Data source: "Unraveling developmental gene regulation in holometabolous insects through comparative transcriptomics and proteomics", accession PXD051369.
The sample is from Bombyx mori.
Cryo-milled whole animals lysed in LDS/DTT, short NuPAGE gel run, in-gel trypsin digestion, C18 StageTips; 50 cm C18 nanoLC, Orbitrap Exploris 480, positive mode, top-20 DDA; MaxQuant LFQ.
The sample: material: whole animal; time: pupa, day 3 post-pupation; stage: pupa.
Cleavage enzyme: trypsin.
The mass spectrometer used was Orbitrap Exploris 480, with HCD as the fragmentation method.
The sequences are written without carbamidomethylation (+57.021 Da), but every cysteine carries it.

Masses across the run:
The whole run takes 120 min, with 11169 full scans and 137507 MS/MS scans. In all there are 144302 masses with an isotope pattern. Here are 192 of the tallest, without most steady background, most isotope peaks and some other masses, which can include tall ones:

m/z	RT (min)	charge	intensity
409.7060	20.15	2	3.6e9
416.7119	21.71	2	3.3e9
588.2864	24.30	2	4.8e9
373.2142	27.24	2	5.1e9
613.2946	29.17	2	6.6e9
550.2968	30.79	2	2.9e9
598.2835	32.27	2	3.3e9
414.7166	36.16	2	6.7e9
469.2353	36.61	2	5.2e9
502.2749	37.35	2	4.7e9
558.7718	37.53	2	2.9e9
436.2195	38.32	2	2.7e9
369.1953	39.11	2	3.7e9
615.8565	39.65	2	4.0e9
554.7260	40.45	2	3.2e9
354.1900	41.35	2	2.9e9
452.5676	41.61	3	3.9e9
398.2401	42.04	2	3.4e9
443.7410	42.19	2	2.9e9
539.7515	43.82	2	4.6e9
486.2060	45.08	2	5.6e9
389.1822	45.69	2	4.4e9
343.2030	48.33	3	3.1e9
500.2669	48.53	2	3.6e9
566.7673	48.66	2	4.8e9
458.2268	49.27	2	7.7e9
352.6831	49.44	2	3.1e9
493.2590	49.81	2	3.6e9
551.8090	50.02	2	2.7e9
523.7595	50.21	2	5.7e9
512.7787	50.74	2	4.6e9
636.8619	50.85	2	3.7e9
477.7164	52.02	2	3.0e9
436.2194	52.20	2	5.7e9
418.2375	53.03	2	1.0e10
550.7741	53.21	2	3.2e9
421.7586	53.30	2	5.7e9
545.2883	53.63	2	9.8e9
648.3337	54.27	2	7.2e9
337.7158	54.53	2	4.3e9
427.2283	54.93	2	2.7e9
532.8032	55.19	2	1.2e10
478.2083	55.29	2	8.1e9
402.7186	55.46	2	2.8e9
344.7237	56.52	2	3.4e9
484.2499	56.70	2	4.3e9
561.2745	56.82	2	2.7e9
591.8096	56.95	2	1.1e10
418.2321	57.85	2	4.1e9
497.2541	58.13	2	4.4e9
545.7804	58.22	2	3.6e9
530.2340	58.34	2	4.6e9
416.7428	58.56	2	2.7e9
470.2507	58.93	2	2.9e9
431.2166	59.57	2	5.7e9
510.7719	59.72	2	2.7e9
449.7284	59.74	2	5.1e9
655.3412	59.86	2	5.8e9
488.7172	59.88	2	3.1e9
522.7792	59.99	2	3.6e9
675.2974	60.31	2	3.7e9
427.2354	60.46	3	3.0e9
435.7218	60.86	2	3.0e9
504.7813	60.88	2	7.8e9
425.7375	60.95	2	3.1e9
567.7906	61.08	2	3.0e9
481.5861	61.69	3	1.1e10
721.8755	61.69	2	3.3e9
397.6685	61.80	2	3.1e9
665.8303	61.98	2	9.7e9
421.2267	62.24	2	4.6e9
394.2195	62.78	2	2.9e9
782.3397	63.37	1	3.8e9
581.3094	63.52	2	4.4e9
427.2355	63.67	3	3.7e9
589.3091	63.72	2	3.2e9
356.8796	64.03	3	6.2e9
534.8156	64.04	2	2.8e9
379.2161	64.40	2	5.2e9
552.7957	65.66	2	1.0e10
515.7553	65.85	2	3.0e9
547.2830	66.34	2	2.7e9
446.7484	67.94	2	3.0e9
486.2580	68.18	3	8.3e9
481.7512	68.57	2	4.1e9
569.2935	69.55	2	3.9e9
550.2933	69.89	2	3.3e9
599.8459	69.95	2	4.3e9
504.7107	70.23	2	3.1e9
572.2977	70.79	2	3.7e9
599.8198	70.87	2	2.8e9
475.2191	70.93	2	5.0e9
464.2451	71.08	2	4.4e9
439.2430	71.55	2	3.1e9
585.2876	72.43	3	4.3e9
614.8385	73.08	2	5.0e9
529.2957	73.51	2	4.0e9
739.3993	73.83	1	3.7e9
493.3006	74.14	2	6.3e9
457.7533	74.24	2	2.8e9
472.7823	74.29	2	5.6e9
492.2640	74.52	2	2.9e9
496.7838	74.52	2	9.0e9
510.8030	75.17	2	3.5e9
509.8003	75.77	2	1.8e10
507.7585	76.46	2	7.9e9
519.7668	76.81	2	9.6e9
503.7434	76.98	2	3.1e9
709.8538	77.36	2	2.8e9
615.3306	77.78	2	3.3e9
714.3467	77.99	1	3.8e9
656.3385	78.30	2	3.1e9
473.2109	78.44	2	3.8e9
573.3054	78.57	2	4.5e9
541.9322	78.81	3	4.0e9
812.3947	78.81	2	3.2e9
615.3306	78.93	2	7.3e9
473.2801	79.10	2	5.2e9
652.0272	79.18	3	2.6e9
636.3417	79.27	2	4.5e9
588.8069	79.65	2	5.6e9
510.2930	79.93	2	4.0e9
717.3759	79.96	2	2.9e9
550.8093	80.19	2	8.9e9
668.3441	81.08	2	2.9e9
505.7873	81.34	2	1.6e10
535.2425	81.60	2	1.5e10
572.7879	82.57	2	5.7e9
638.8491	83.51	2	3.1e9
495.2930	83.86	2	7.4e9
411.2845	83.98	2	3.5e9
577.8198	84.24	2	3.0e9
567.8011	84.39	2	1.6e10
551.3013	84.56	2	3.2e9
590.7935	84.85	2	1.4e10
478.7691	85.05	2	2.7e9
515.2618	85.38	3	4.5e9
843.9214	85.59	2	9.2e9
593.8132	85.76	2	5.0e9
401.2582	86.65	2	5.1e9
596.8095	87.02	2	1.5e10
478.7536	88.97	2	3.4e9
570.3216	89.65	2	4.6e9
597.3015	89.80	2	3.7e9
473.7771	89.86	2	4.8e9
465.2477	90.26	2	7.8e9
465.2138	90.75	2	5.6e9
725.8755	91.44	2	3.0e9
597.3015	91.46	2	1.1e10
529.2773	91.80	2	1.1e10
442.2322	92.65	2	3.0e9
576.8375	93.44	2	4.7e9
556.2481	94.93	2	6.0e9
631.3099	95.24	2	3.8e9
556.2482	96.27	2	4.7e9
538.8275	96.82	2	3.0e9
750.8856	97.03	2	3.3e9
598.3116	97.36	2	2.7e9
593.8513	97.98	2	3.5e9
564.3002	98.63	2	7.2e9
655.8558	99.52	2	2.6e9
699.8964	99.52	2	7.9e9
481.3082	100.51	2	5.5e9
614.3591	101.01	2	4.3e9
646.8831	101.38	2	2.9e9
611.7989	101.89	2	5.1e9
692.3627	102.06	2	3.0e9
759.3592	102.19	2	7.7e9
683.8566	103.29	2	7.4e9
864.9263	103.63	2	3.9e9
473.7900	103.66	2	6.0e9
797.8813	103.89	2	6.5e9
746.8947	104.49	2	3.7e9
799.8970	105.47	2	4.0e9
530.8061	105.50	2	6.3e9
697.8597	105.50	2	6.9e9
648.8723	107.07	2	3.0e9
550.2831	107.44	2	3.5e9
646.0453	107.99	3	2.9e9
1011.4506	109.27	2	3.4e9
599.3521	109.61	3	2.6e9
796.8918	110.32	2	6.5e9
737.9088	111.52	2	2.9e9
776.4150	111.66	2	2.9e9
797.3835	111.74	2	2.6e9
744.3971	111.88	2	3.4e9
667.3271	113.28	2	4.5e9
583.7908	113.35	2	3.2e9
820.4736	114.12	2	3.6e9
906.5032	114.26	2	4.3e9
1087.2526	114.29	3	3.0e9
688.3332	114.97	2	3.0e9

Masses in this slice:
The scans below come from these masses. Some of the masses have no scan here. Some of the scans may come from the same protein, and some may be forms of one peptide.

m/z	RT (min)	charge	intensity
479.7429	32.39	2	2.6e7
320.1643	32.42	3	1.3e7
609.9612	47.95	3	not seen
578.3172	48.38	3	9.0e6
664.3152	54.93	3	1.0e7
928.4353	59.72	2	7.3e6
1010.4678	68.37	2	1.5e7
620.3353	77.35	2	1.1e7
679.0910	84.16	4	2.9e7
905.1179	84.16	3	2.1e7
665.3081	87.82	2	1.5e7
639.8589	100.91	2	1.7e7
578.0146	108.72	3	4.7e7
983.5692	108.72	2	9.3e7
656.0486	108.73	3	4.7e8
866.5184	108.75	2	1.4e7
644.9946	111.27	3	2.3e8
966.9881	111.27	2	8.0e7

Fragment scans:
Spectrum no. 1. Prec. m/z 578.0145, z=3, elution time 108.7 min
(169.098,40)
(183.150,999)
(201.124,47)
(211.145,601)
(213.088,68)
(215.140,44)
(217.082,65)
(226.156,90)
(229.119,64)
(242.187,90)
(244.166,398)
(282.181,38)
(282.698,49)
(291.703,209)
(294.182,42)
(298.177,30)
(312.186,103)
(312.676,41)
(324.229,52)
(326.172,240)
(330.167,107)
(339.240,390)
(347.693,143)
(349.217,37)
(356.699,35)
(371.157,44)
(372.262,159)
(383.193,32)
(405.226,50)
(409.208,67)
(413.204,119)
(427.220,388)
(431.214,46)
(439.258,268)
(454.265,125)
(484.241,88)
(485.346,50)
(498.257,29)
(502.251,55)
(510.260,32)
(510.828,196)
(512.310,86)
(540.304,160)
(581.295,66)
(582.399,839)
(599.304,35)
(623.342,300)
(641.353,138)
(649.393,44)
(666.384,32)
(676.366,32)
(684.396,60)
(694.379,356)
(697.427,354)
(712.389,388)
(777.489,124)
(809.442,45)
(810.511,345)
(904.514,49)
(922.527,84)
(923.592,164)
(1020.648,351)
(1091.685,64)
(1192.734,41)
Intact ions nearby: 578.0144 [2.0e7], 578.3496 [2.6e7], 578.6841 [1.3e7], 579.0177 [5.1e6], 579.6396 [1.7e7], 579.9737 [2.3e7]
Assigned peaks: 244.166 -> y2 +PK | 372.262 -> y3 +K | 485.346 -> y4 +L | 582.399 -> y5 +P | 291.703 -> y5^2+ | 697.427 -> y6 +D | 349.217 -> y6^2+ | 810.511 -> y7 +I | 923.592 -> y8 +L | 1020.648 -> y9 +P | 510.828 -> y9^2+ | 1091.685 -> y10 +A | 1192.734 -> y11 +T | 211.145 -> b2 +PI | 427.220 -> b4 +TD | 540.304 -> b5 +L | 641.353 -> b6 +T | 712.389 -> b7 +A | 809.442 -> b8 +P | 922.527 -> b9 +L | 226.156 -> y2-H2O | 294.182 -> b3-H2O | 409.208 -> b4-H2O | 623.342 -> b6-H2O | 694.379 -> b7-H2O | 904.514 -> b9-H2O | 183.150 -> a2 | 512.310 -> a5 | 684.396 -> a7 | 169.098 -> internal AP | 201.124 -> internal DL-CO | 213.088 -> internal DP | 215.140 -> internal IT | 217.082 -> internal TD | 229.119 -> internal DL | 242.187 -> internal LK | 282.181 -> internal APL | 324.229 -> internal PLI | 326.172 -> internal IDP | 330.167 -> internal ITD | 339.240 -> internal PLK | 431.214 -> internal TDLT | 439.258 -> internal PLID | 454.265 -> internal DPLK | 649.393 -> internal PLIDPL
Best match: PITDLTAPLIDPLKPK (prob. 0.99)

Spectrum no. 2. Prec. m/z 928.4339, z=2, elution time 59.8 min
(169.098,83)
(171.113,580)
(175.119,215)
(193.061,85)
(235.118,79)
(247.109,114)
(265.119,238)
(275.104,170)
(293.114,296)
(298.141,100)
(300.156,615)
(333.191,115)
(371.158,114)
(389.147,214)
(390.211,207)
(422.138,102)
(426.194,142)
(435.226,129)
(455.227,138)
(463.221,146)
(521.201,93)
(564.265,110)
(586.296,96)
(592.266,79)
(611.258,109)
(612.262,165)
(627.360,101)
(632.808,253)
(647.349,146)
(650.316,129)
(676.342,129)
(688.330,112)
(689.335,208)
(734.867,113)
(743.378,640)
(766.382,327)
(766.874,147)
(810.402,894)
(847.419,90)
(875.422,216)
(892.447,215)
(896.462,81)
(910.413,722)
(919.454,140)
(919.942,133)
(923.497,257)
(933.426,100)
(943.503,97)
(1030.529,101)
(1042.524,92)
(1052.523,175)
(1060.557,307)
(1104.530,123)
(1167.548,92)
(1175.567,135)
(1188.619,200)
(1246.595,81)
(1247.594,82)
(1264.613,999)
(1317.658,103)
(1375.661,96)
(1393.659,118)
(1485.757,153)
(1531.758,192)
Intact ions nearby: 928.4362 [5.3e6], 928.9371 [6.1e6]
Assigned peaks: 810.402 -> y8 | 1052.523 -> y10 +NK | 1167.548 -> y11 +D | 1264.613 -> y12 +P | 632.808 -> y12^2+ | 1393.659 -> y13 +E | 171.113 -> b2 +GI | 300.156 -> b3 +E | 463.221 -> b4 +Y | 592.266 -> b5 +E | 1246.595 -> y12-H2O | 1247.594 -> y12-NH3 | 1375.661 -> y13-H2O | 688.330 -> y13-H2O^2+ | 435.226 -> a4 | 564.265 -> a5 | 455.227 -> internal PDNK | 689.335 -> internal PDNKPH
Best match: GIEYEPDNKPHWGTAAA (prob. 0.90)

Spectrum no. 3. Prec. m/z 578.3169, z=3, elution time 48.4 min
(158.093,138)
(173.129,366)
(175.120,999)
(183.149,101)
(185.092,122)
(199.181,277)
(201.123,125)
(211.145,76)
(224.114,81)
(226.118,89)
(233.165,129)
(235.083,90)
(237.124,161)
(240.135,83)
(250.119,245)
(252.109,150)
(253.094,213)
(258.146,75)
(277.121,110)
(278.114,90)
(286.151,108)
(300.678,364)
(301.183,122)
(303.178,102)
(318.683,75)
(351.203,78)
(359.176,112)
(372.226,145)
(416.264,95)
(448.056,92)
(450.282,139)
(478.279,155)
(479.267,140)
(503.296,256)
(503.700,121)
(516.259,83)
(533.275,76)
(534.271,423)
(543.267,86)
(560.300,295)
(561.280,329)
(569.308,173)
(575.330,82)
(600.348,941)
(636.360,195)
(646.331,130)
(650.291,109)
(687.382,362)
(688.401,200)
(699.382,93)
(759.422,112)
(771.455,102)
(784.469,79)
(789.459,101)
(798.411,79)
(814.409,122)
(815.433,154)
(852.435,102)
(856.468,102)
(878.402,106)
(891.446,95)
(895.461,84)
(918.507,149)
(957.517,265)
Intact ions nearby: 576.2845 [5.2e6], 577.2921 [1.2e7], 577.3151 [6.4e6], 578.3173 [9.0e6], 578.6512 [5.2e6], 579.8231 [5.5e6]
Assigned peaks: 175.120 -> y1 +R | 303.178 -> y2 +Q | 416.264 -> y3 +I | 503.296 -> y4 +S | 600.348 -> y5 +P | 300.678 -> y5^2+ | 687.382 -> y6 +S | 815.433 -> y7 +Q | 478.279 -> b4 | 575.330 -> b5 +P | 789.459 -> b7 +IT | 918.507 -> b8 +E | 158.093 -> y1-NH3 | 286.151 -> y2-NH3 | 798.411 -> y7-NH3 | 771.455 -> b7-H2O | 199.181 -> a2 | 450.282 -> a4 | 173.129 -> internal SI-CO | 183.149 -> internal PI-CO | 185.092 -> internal SP | 201.123 -> internal SI | 211.145 -> internal PI | 224.114 -> internal NH-CO | 252.109 -> internal NH
Best match: IINHPITEQSPSIQR (prob. 0.99)

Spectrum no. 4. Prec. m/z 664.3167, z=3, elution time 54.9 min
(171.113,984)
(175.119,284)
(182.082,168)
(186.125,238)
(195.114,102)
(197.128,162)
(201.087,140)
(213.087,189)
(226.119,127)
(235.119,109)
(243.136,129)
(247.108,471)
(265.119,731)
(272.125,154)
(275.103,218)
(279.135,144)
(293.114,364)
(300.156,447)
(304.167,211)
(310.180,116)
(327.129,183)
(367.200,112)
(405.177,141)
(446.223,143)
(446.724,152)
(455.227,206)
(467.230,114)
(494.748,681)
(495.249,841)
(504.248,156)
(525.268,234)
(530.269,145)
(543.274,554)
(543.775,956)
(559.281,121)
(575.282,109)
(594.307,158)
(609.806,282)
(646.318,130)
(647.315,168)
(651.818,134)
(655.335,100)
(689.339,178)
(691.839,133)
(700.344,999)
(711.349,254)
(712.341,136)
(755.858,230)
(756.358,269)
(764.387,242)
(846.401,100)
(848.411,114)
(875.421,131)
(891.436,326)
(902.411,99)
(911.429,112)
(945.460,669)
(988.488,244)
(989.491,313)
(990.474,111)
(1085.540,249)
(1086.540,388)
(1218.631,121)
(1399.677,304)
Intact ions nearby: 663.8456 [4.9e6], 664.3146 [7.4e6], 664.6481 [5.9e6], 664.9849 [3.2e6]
Assigned peaks: 182.082 -> y1 +Y | 310.180 -> y2 +K | 367.200 -> y3 +G | 525.268 -> y5 +GT | 711.349 -> y6 +W | 848.411 -> y7 +H | 945.460 -> y8 +P | 594.307 -> y10^2+ +NK | 651.818 -> y11^2+ +D | 1399.677 -> y12 +P | 700.344 -> y12^2+ | 846.401 -> y14^2+ +YE | 171.113 -> b2 +GI | 300.156 -> b3 +E | 755.858 -> y13-H2O^2+ | 756.358 -> y13-NH3^2+ | 902.411 -> y15-NH3^2+ | 327.129 -> internal PDN | 455.227 -> internal PDNK | 689.339 -> internal PDNKPH
Best match: GIEYEPDNKPHWGTGKY (prob. 0.99)

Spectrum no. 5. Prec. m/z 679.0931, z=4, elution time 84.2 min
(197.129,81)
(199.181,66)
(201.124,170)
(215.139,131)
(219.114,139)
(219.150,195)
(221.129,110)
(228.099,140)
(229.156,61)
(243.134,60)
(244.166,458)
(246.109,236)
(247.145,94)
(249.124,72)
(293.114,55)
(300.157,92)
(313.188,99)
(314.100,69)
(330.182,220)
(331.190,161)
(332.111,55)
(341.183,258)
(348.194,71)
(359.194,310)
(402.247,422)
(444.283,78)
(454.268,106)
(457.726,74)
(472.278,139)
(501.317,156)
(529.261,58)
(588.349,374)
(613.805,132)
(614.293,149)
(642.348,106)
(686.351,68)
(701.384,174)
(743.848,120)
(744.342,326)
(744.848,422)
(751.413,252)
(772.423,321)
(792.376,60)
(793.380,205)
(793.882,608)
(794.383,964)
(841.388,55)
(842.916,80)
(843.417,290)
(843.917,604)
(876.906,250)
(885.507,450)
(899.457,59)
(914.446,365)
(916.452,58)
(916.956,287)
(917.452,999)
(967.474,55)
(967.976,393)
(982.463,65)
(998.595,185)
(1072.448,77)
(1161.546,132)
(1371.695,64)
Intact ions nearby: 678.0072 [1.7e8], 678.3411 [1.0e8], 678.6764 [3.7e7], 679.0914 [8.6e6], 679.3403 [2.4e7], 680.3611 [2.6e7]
Assigned peaks: 402.247 -> y4 | 501.317 -> y5 +V | 588.349 -> y6 +S | 751.413 -> y7 +Y | 300.157 -> b3 +GIE | 841.388 -> b15^2+ | 876.906 -> b16^2+ +A | 472.278 -> y9-H2O^2+
Best match: GIEYEPDNKPHWGTGAPLYSVGGLR (prob. 0.90)
Another precursor seems to contribute: SGTLILASGVVDPK (2+), giving 244.166 -> y2 | 246.109 -> b3 | 359.194 -> b4 | 701.384 -> y7 | 772.423 -> y8 | 885.507 -> y9 | 998.595 -> b11

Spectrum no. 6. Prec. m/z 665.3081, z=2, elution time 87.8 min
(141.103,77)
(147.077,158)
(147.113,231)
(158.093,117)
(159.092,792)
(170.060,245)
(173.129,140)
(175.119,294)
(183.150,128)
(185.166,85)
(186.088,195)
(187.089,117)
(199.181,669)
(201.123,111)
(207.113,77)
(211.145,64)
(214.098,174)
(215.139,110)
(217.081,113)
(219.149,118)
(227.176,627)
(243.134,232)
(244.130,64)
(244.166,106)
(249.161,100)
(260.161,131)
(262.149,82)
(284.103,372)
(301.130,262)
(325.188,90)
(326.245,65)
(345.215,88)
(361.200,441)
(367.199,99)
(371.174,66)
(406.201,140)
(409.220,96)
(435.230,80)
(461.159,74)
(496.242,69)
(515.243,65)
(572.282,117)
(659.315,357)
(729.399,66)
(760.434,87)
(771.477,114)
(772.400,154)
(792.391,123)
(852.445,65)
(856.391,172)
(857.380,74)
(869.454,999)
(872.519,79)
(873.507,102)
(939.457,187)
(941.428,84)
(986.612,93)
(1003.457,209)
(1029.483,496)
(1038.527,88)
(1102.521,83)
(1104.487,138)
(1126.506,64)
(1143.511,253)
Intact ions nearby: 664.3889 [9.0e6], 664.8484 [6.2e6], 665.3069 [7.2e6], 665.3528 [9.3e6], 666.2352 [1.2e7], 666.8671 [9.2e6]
Assigned peaks: 175.119 -> y1 +R | 262.149 -> y2 +S | 409.220 -> y3 +F | 572.282 -> y4 +Y | 659.315 -> y5 +S | 772.400 -> y6 +I | 869.454 -> y7 +P | 435.230 -> y7^2+ | 1029.483 -> y8 +C | 515.243 -> y8^2+ | 301.130 -> b2 +WN | 461.159 -> b3 +C | 158.093 -> y1-NH3 | 1126.506 -> y9-NH3 | 284.103 -> b2-NH3 | 173.129 -> internal IS-CO | 183.150 -> internal PI-CO | 201.123 -> internal IS | 211.145 -> internal PI | 371.174 -> internal CPI | 159.092 -> immonium W
Best match: WNCPISYFSR (prob. 0.99)

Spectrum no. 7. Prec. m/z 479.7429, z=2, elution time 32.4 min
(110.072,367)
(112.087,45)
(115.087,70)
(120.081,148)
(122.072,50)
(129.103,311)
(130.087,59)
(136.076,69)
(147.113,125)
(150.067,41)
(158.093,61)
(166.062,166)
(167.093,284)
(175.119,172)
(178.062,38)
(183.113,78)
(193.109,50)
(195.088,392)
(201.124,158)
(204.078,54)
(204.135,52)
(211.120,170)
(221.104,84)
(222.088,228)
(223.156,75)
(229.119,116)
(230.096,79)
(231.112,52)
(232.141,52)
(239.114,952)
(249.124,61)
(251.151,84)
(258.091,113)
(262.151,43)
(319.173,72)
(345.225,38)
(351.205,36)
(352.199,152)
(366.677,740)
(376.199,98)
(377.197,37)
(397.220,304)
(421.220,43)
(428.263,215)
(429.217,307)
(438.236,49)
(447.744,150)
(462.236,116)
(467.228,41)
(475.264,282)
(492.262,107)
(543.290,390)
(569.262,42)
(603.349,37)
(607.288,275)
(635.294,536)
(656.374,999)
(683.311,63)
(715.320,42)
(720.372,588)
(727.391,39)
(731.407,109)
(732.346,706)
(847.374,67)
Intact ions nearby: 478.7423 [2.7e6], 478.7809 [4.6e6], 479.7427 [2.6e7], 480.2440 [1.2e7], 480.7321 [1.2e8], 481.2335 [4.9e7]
Assigned peaks: 175.119 -> y1 +R | 232.141 -> y2 +G | 345.225 -> y3 +I | 492.262 -> y4 +M(+15.99) | 607.288 -> y5 +D | 720.372 -> y6 +L | 429.217 -> y7^2+ +H | 239.114 -> b2 +TH | 352.199 -> b3 +L | 467.228 -> b4 +D | 158.093 -> y1-NH3 | 428.263 -> y4-CH4SO | 543.290 -> y5-CH4SO | 656.374 -> y6-CH4SO | 397.220 -> y7-CH4SO^2+ | 221.104 -> b2-H2O | 211.120 -> a2 | 447.744 -> prec-CH4SO^2+ | 110.072 -> immonium H | 112.087 -> immonium R-NH3
Best match: THLDM(+15.99)IGR (prob. 0.99)

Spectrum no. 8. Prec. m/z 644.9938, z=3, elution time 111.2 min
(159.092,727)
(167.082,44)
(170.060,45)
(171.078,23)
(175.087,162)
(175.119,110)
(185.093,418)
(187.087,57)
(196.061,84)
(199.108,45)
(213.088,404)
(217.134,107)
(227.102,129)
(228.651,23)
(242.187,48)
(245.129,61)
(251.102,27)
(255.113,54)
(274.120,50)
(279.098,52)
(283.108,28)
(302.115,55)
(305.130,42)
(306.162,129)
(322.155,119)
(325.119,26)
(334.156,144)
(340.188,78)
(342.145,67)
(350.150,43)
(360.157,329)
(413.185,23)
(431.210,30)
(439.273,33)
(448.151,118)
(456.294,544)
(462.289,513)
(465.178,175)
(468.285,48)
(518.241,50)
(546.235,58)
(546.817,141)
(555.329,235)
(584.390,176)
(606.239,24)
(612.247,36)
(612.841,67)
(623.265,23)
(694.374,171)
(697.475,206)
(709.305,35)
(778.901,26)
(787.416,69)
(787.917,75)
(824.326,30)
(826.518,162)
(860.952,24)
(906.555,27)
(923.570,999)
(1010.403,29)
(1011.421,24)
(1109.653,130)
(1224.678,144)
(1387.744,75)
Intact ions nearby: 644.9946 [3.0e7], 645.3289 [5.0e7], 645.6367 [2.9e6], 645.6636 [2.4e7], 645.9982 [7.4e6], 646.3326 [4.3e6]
Assigned peaks: 175.119 -> y1 +R | 456.294 -> y4 +PIA | 228.651 -> y4^2+ | 584.390 -> y5 +K | 697.475 -> y6 +L | 826.518 -> y7 +E | 923.570 -> y8 +P | 462.289 -> y8^2+ | 1109.653 -> y9 +W | 555.329 -> y9^2+ | 1224.678 -> y10 +D | 612.841 -> y10^2+ | 1387.744 -> y11 +Y | 694.374 -> y11^2+ | 787.416 -> y12^2+ +W | 860.952 -> y13^2+ +F | 213.088 -> b2 +DP | 360.157 -> b3 +F | 546.235 -> b4 +W | 709.305 -> b5 +Y | 824.326 -> b6 +D | 1010.403 -> b7 +W | 439.273 -> y4-NH3 | 546.817 -> y9-NH3^2+ | 778.901 -> y12-NH3^2+ | 342.145 -> b3-H2O | 185.093 -> a2 | 518.241 -> a4 | 199.108 -> internal PE-CO | 217.134 -> internal PF-CO | 227.102 -> internal PE | 242.187 -> internal LK | 245.129 -> internal PF | 251.102 -> internal YD-CO | 274.120 -> internal DW-CO | 279.098 -> internal YD | 302.115 -> internal DW | 306.162 -> internal FW-CO | 322.155 -> internal WY-CO | 334.156 -> internal FW | 340.188 -> internal PEL | 350.150 -> internal WY | 413.185 -> internal WPE | 431.210 -> internal PFW | 465.178 -> internal WYD | 468.285 -> internal PELK | 612.247 -> internal FWYD | 159.092 -> immonium W | 787.917 -> y12^2+ iso1
Best match: DPFWYDWPELKPIAR (prob. 0.99)

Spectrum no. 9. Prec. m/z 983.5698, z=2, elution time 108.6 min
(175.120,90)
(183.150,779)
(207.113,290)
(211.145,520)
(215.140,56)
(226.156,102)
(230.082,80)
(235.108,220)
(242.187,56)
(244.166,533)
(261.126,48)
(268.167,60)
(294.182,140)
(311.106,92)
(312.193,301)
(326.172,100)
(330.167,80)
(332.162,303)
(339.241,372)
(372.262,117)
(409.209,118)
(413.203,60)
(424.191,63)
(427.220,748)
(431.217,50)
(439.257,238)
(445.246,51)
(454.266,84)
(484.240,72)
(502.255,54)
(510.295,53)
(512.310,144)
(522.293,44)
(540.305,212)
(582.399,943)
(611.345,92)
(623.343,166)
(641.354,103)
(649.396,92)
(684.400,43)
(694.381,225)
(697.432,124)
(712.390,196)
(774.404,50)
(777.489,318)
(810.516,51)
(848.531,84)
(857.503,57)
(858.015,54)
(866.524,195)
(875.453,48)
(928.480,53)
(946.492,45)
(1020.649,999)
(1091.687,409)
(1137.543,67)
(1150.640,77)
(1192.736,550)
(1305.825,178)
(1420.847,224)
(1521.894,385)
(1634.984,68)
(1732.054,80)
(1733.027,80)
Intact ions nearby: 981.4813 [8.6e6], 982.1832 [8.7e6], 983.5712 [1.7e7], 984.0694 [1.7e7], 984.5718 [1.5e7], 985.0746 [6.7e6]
Compared with scan 1, the neutral mass is about 234.10 Da heavier. The two peak together, so the shorter may have broken off the longer in the ion source. The peaks in common include scan 1's y2, y3, y5, y6, y7, y9, y10 and y11. Moved by the same mass: that scan's b2 to 445.246 (b4 here), b5 to 774.404 (b7 here), b6 to 875.453 (b8 here), b7 to 946.492 (b9 here).
Assigned peaks: 244.166 -> y2 +PK | 372.262 -> y3 +K | 582.399 -> y5 +PL | 697.432 -> y6 +D | 810.516 -> y7 +I | 1020.649 -> y9 +PL | 1091.687 -> y10 +A | 1192.736 -> y11 +T | 1305.825 -> y12 +L | 1420.847 -> y13 +D | 1521.894 -> y14 +T | 1634.984 -> y15 +I | 866.524 -> y16^2+ +P | 235.108 -> b2 +AY | 332.162 -> b3 +P | 445.246 -> b4 +I | 774.404 -> b7 +TDL | 875.453 -> b8 +T | 946.492 -> b9 +A | 226.156 -> y2-H2O | 928.480 -> b9-H2O | 207.113 -> a2 | 183.150 -> internal PI-CO | 211.145 -> internal PI | 215.140 -> internal IT | 242.187 -> internal LK | 261.126 -> internal YP | 294.182 -> internal PIT-H2O | 312.193 -> internal PIT | 326.172 -> internal IDP | 330.167 -> internal ITD | 339.241 -> internal PLK | 427.220 -> internal PITD | 431.217 -> internal TDLT | 439.257 -> internal PLID | 454.266 -> internal DPLK | 540.305 -> internal PITDL | 641.354 -> internal PITDLT | 649.396 -> internal PLIDPL
Best match: AYPITDLTAPLIDPLKPK (prob. 0.99)

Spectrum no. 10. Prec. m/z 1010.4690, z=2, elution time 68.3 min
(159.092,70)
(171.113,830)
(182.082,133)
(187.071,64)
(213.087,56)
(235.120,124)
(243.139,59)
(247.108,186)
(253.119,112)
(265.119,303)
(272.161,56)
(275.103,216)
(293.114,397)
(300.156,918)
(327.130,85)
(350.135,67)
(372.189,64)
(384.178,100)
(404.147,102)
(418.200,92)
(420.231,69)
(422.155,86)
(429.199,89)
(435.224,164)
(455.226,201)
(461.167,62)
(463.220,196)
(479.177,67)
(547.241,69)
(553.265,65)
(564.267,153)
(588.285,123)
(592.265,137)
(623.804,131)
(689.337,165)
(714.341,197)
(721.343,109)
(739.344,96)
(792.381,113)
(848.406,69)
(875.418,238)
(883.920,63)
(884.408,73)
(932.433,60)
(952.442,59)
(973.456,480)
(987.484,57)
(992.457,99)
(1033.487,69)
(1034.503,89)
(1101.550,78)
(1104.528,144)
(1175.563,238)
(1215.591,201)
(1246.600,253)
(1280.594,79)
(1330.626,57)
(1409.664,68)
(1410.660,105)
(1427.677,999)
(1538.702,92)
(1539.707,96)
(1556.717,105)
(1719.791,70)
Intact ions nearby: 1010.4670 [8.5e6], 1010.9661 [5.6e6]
Assigned peaks: 182.082 -> y1 +Y | 253.119 -> y2 +A | 553.265 -> y6 | 739.344 -> y7 +W | 973.456 -> y9 +PH | 1101.550 -> y10 +K | 1215.591 -> y11 +N | 1330.626 -> y12 +D | 1427.677 -> y13 +P | 714.341 -> y13^2+ | 1556.717 -> y14 +E | 1719.791 -> y15 +Y | 171.113 -> b2 +GI | 300.156 -> b3 +E | 463.220 -> b4 +Y | 592.265 -> b5 +E | 1280.594 -> b11 | 883.920 -> b16^2+ | 1409.664 -> y13-H2O | 1410.660 -> y13-NH3 | 1538.702 -> y14-H2O | 272.161 -> a3 | 435.224 -> a4 | 564.267 -> a5 | 213.087 -> internal PD | 235.120 -> internal PH | 265.119 -> internal EY-CO | 275.103 -> internal EY-H2O | 293.114 -> internal EY | 327.130 -> internal PDN | 404.147 -> internal EYE-H2O | 422.155 -> internal EYE | 455.226 -> internal PDNK | 689.337 -> internal PDNKPH | 159.092 -> immonium W | 1539.707 -> y14-H2O iso1
Best match: GIEYEPDNKPHWGTAAAY picked at isotope +1 (prob. 0.99)

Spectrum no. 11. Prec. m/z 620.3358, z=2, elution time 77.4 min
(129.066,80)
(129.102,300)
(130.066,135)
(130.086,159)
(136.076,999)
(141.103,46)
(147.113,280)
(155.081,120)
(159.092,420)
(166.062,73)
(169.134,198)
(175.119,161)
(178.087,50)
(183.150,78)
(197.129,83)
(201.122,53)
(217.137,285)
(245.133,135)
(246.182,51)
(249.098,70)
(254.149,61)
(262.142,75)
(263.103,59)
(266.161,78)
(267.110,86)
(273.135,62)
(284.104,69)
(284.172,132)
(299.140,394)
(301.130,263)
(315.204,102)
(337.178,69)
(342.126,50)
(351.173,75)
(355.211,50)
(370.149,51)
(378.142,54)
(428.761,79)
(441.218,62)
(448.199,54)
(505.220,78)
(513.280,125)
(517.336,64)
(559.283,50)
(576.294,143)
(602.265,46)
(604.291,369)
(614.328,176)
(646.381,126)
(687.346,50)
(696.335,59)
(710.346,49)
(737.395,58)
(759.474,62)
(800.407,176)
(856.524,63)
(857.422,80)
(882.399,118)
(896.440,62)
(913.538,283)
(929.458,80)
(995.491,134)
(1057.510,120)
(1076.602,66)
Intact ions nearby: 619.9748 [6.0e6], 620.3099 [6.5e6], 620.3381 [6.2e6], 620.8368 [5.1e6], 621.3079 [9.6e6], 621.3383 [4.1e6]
Assigned peaks: 147.113 -> y1 +K | 246.182 -> y2 +V | 517.336 -> y5 +ASI | 646.381 -> y6 +E | 856.524 -> y8 +PI | 428.761 -> y8^2+ | 913.538 -> y9 +G | 1076.602 -> y10 +Y | 129.102 -> y1-H2O | 130.086 -> y1-NH3 | 299.140 -> a2 | 136.076 -> immonium Y
Best match: YYGPIEASIVK (prob. 0.99)

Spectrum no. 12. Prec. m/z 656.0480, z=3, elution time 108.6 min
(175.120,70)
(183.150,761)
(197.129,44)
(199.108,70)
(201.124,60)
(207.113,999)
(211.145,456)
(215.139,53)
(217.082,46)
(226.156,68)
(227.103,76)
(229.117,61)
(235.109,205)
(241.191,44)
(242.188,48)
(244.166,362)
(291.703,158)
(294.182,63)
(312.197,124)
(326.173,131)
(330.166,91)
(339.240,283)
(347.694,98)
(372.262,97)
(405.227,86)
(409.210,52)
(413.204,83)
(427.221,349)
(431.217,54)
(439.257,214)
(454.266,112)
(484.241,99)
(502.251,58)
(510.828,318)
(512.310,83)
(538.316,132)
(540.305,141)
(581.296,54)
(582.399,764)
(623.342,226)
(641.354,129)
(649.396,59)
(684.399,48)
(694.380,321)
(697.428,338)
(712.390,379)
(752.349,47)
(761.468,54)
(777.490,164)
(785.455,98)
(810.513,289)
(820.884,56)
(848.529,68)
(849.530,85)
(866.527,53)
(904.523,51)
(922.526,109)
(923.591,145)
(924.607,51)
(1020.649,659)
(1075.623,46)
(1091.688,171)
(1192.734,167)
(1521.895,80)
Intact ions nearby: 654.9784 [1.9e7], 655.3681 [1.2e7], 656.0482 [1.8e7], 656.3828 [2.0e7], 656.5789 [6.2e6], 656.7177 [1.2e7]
The same neutral mass as scan 9, at another charge and at about the same time. Recurring here: that scan's y5, y6, y7, y9, y10, y11, y14 and y16^2+.
Assigned peaks: 244.166 -> y2 +PK | 372.262 -> y3 +K | 582.399 -> y5 +PL | 291.703 -> y5^2+ | 697.428 -> y6 +D | 810.513 -> y7 +I | 923.591 -> y8 +L | 1020.649 -> y9 +P | 510.828 -> y9^2+ | 1091.688 -> y10 +A | 1192.734 -> y11 +T | 1521.895 -> y14 +TDL | 866.527 -> y16^2+ +PI | 235.109 -> b2 +AY | 226.156 -> y2-H2O | 207.113 -> a2 | 183.150 -> internal PI-CO | 197.129 -> internal IT-H2O | 201.124 -> internal DL-CO | 211.145 -> internal PI | 215.139 -> internal IT | 217.082 -> internal TD | 229.117 -> internal DL | 242.188 -> internal LK | 326.173 -> internal IDP | 330.166 -> internal ITD | 339.240 -> internal PLK | 427.221 -> internal PITD | 431.217 -> internal TDLT | 439.257 -> internal PLID | 454.266 -> internal DPLK | 540.305 -> internal PITDL | 641.354 -> internal PITDLT | 649.396 -> internal PLIDPL
Best match: AYPITDLTAPLIDPLKPK (prob. 0.99)

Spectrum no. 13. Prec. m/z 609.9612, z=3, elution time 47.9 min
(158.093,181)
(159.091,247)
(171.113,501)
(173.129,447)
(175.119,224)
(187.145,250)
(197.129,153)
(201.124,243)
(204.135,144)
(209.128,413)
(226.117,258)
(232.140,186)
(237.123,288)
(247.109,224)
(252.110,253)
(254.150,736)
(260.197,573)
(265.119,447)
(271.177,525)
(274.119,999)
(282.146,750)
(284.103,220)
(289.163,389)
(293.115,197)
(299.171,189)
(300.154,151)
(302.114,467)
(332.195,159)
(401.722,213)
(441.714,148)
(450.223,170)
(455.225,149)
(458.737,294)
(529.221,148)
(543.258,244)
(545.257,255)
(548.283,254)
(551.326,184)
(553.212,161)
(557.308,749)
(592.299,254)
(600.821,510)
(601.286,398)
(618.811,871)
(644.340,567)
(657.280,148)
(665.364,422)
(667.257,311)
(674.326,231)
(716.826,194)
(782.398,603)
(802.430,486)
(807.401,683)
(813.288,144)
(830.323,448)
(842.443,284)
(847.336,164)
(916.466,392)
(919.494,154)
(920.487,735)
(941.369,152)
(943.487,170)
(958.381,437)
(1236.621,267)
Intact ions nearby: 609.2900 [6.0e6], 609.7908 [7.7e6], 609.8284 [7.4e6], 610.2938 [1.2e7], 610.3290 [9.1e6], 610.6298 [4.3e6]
Relative to scan 4, this peptide measures about 163.07 Da lighter. The peaks in common include scan 4's b2 and b3. Moved by the same mass, divided by the ion's charge: that scan's y3 to 204.135 (y2 here), y6 to 548.283 (y5 here), y8 to 782.398 (y7 here), y12 to 1236.621 (y11 here), y12^2+ to 618.811 (y11^2+ here).
Assigned peaks: 204.135 -> y2 +GK | 548.283 -> y5 +WGT | 782.398 -> y7 +PH | 1236.621 -> y11 | 618.811 -> y11^2+ | 171.113 -> b2 +GI | 300.154 -> b3 +E | 674.326 -> y12-H2O^2+ | 282.146 -> b3-H2O | 159.091 -> immonium W
Best match: GIEYEPDNKPHWGTGK (prob. 0.85)

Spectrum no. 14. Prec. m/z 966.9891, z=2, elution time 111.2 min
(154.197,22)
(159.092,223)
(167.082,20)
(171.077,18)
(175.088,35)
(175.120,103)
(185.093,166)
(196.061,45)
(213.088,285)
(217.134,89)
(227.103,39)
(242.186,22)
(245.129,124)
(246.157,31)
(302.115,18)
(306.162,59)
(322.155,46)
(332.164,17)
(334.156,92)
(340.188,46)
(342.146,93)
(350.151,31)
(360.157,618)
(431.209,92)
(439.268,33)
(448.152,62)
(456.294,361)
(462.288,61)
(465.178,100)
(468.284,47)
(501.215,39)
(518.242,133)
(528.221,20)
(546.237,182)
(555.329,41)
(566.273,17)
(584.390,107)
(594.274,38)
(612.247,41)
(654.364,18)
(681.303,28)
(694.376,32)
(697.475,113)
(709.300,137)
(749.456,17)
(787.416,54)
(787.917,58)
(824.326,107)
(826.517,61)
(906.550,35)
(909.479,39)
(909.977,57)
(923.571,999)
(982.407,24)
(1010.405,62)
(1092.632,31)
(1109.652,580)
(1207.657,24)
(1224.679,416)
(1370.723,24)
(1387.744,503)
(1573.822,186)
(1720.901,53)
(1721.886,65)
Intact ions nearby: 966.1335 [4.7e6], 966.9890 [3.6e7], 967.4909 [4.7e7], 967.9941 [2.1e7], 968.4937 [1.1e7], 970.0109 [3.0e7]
Same neutral mass as scan 8, at another charge and at about the same time. Shared peaks include that scan's y8, y8^2+, y9, y9^2+, y10, y11, y11^2+ and y12^2+.
Assigned peaks: 175.120 -> y1 +R | 246.157 -> y2 +A | 456.294 -> y4 +PI | 584.390 -> y5 +K | 697.475 -> y6 +L | 826.517 -> y7 +E | 923.571 -> y8 +P | 462.288 -> y8^2+ | 1109.652 -> y9 +W | 555.329 -> y9^2+ | 1224.679 -> y10 +D | 1387.744 -> y11 +Y | 694.376 -> y11^2+ | 1573.822 -> y12 +W | 787.416 -> y12^2+ | 1720.901 -> y13 +F | 909.479 -> y14^2+ +P | 213.088 -> b2 +DP | 360.157 -> b3 +F | 546.237 -> b4 +W | 709.300 -> b5 +Y | 824.326 -> b6 +D | 1010.405 -> b7 +W | 439.268 -> y4-NH3 | 906.550 -> y8-NH3 | 1092.632 -> y9-NH3 | 1207.657 -> y10-NH3 | 1370.723 -> y11-NH3 | 342.146 -> b3-H2O | 528.221 -> b4-H2O | 185.093 -> a2 | 332.164 -> a3 | 518.242 -> a4 | 681.303 -> a5 | 982.407 -> a7 | 217.134 -> internal PF-CO | 227.103 -> internal PE | 242.186 -> internal LK | 245.129 -> internal PF | 302.115 -> internal DW | 306.162 -> internal FW-CO | 322.155 -> internal WY-CO | 334.156 -> internal FW | 340.188 -> internal PEL | 350.151 -> internal WY | 431.209 -> internal PFW | 465.178 -> internal WYD | 468.284 -> internal PELK | 594.274 -> internal PFWY | 612.247 -> internal FWYD | 159.092 -> immonium W | 787.917 -> y12^2+ iso1 | 909.977 -> y14^2+ iso1
Best match: DPFWYDWPELKPIAR (prob. 0.99)

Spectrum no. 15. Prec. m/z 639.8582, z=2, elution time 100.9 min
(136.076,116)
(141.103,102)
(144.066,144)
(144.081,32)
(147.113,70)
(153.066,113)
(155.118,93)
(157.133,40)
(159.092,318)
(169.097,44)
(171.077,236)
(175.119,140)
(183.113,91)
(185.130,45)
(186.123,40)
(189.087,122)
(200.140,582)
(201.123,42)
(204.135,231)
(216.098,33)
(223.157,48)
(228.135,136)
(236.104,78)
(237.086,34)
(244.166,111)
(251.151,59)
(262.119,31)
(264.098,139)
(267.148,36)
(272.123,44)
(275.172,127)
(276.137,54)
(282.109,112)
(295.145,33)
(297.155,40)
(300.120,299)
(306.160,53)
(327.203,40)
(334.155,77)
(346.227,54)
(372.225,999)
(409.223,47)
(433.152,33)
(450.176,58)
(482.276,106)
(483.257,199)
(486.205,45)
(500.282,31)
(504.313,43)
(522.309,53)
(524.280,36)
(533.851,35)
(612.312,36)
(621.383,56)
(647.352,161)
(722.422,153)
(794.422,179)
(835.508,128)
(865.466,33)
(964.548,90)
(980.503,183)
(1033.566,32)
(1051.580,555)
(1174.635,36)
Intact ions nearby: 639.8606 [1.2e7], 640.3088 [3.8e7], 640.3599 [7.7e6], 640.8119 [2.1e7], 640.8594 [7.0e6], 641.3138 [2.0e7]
Assigned peaks: 175.119 -> y1 +R | 409.223 -> y3 +SF | 522.309 -> y4 +L | 722.422 -> y6 +TV | 835.508 -> y7 +L | 964.548 -> y8 +E | 1051.580 -> y9 +S | 228.135 -> b2 +NI | 1033.566 -> y9-H2O | 297.155 -> b3-H2O | 200.140 -> a2
Best match: NISELTVLSFR (prob. 0.99)

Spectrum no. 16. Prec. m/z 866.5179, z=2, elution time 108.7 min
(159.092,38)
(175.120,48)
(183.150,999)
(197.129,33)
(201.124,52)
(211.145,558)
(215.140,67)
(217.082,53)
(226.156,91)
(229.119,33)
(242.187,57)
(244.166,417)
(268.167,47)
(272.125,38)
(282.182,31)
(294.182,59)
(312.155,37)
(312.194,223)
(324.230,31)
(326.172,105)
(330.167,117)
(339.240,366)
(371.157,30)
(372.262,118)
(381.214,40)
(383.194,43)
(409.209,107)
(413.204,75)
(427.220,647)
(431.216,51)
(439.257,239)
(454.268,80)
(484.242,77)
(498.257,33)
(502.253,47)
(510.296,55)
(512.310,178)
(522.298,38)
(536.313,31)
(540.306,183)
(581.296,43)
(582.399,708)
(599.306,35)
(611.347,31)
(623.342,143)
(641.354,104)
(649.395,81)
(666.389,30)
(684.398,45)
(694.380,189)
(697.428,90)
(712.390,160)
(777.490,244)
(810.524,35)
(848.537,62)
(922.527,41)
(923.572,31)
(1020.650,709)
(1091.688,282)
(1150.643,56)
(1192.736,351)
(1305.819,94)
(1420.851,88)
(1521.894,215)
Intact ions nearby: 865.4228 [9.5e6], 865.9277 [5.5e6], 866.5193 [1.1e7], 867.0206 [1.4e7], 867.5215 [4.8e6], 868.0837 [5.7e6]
The same neutral mass as scan 1, in a different charge state and at about the same time. Recurring here: scan 1's b9, y2, y3, y5, y6, y9, y10 and y11.
Assigned peaks: 244.166 -> y2 +PK | 372.262 -> y3 +K | 582.399 -> y5 +PL | 697.428 -> y6 +D | 1020.650 -> y9 +PLI | 1091.688 -> y10 +A | 1192.736 -> y11 +T | 1305.819 -> y12 +L | 1420.851 -> y13 +D | 1521.894 -> y14 +T | 211.145 -> b2 +PI | 312.194 -> b3 +T | 427.220 -> b4 +D | 540.306 -> b5 +L | 641.354 -> b6 +T | 712.390 -> b7 +A | 922.527 -> b9 +PL | 1150.643 -> b11 +ID | 226.156 -> y2-H2O | 294.182 -> b3-H2O | 409.209 -> b4-H2O | 522.298 -> b5-H2O | 623.342 -> b6-H2O | 694.380 -> b7-H2O | 183.150 -> a2 | 512.310 -> a5 | 684.398 -> a7 | 197.129 -> internal IT-H2O | 201.124 -> internal DL-CO | 215.140 -> internal IT | 217.082 -> internal TD | 229.119 -> internal DL | 242.187 -> internal LK | 282.182 -> internal APL | 312.155 -> internal ITD-H2O | 324.230 -> internal PLI | 326.172 -> internal IDP | 330.167 -> internal ITD | 339.240 -> internal PLK | 431.216 -> internal TDLT | 439.257 -> internal PLID | 454.268 -> internal DPLK | 536.313 -> internal PLIDP | 649.395 -> internal PLIDPL
Best match: PITDLTAPLIDPLKPK (prob. 0.99)

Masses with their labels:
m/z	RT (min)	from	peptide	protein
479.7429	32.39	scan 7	THLDM(+15.99)IGR	Myofilin variant A (A0A8R2C6T2)
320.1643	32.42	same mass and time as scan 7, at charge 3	THLDM(+15.99)IGR	Myofilin variant A (A0A8R2C6T2)
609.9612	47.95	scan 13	GIEYEPDNKPHWGTGK	a variant or close relative of Myofilin variant A (A0A8R2C6T2)
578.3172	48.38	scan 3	IINHPITEQSPSIQR	C2H2-type domain-containing protein (A0A8R2AKA0)
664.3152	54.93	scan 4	GIEYEPDNKPHWGTGKY	a variant or close relative of Myofilin variant A (A0A8R2C6T2)
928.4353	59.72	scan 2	GIEYEPDNKPHWGTAAA	a variant or close relative of Myofilin variant A (A0A8R2C6T2)
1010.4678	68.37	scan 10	GIEYEPDNKPHWGTAAAY picked at isotope +1	a variant or close relative of Myofilin variant A (A0A8R2C6T2)
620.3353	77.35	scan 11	YYGPIEASIVK	C2H2-type domain-containing protein (A0A8R2AKA0)
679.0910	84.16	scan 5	GIEYEPDNKPHWGTGAPLYSVGGLR	a variant or close relative of Myofilin variant A (A0A8R2C6T2)
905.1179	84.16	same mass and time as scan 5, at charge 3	GIEYEPDNKPHWGTGAPLYSVGGLR	a variant or close relative of Myofilin variant A (A0A8R2C6T2)
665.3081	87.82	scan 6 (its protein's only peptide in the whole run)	WNCPISYFSR	Uncharacterized protein (A0A8R1WP49) (rests on one peptide)
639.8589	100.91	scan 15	NISELTVLSFR	C2H2-type domain-containing protein (A0A8R2AKA0)
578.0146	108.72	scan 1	PITDLTAPLIDPLKPK	a variant or close relative of Myofilin variant A (A0A8R2C6T2)
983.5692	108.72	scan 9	AYPITDLTAPLIDPLKPK	a variant or close relative of Myofilin variant A (A0A8R2C6T2)
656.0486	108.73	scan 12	AYPITDLTAPLIDPLKPK	a variant or close relative of Myofilin variant A (A0A8R2C6T2)
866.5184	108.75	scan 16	PITDLTAPLIDPLKPK	a variant or close relative of Myofilin variant A (A0A8R2C6T2)
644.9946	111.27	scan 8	DPFWYDWPELKPIAR	a variant or close relative of Myofilin variant A (A0A8R2C6T2)
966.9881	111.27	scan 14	DPFWYDWPELKPIAR	a variant or close relative of Myofilin variant A (A0A8R2C6T2)

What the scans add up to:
- Scans 1, 2, 4, 5, 7, 8, 9, 10, 12, 13, 14 and 16: 9 peptides of Myofilin variant A (778476, A0A8R2C6T2) or of its close relatives.
- Scans 3, 11 and 15: 3 peptides of C2H2-type domain-containing protein (101746228, A0A8R2AKA0). These scans cover residues 11-21, 36-50 and 292-302 of its 752 residues.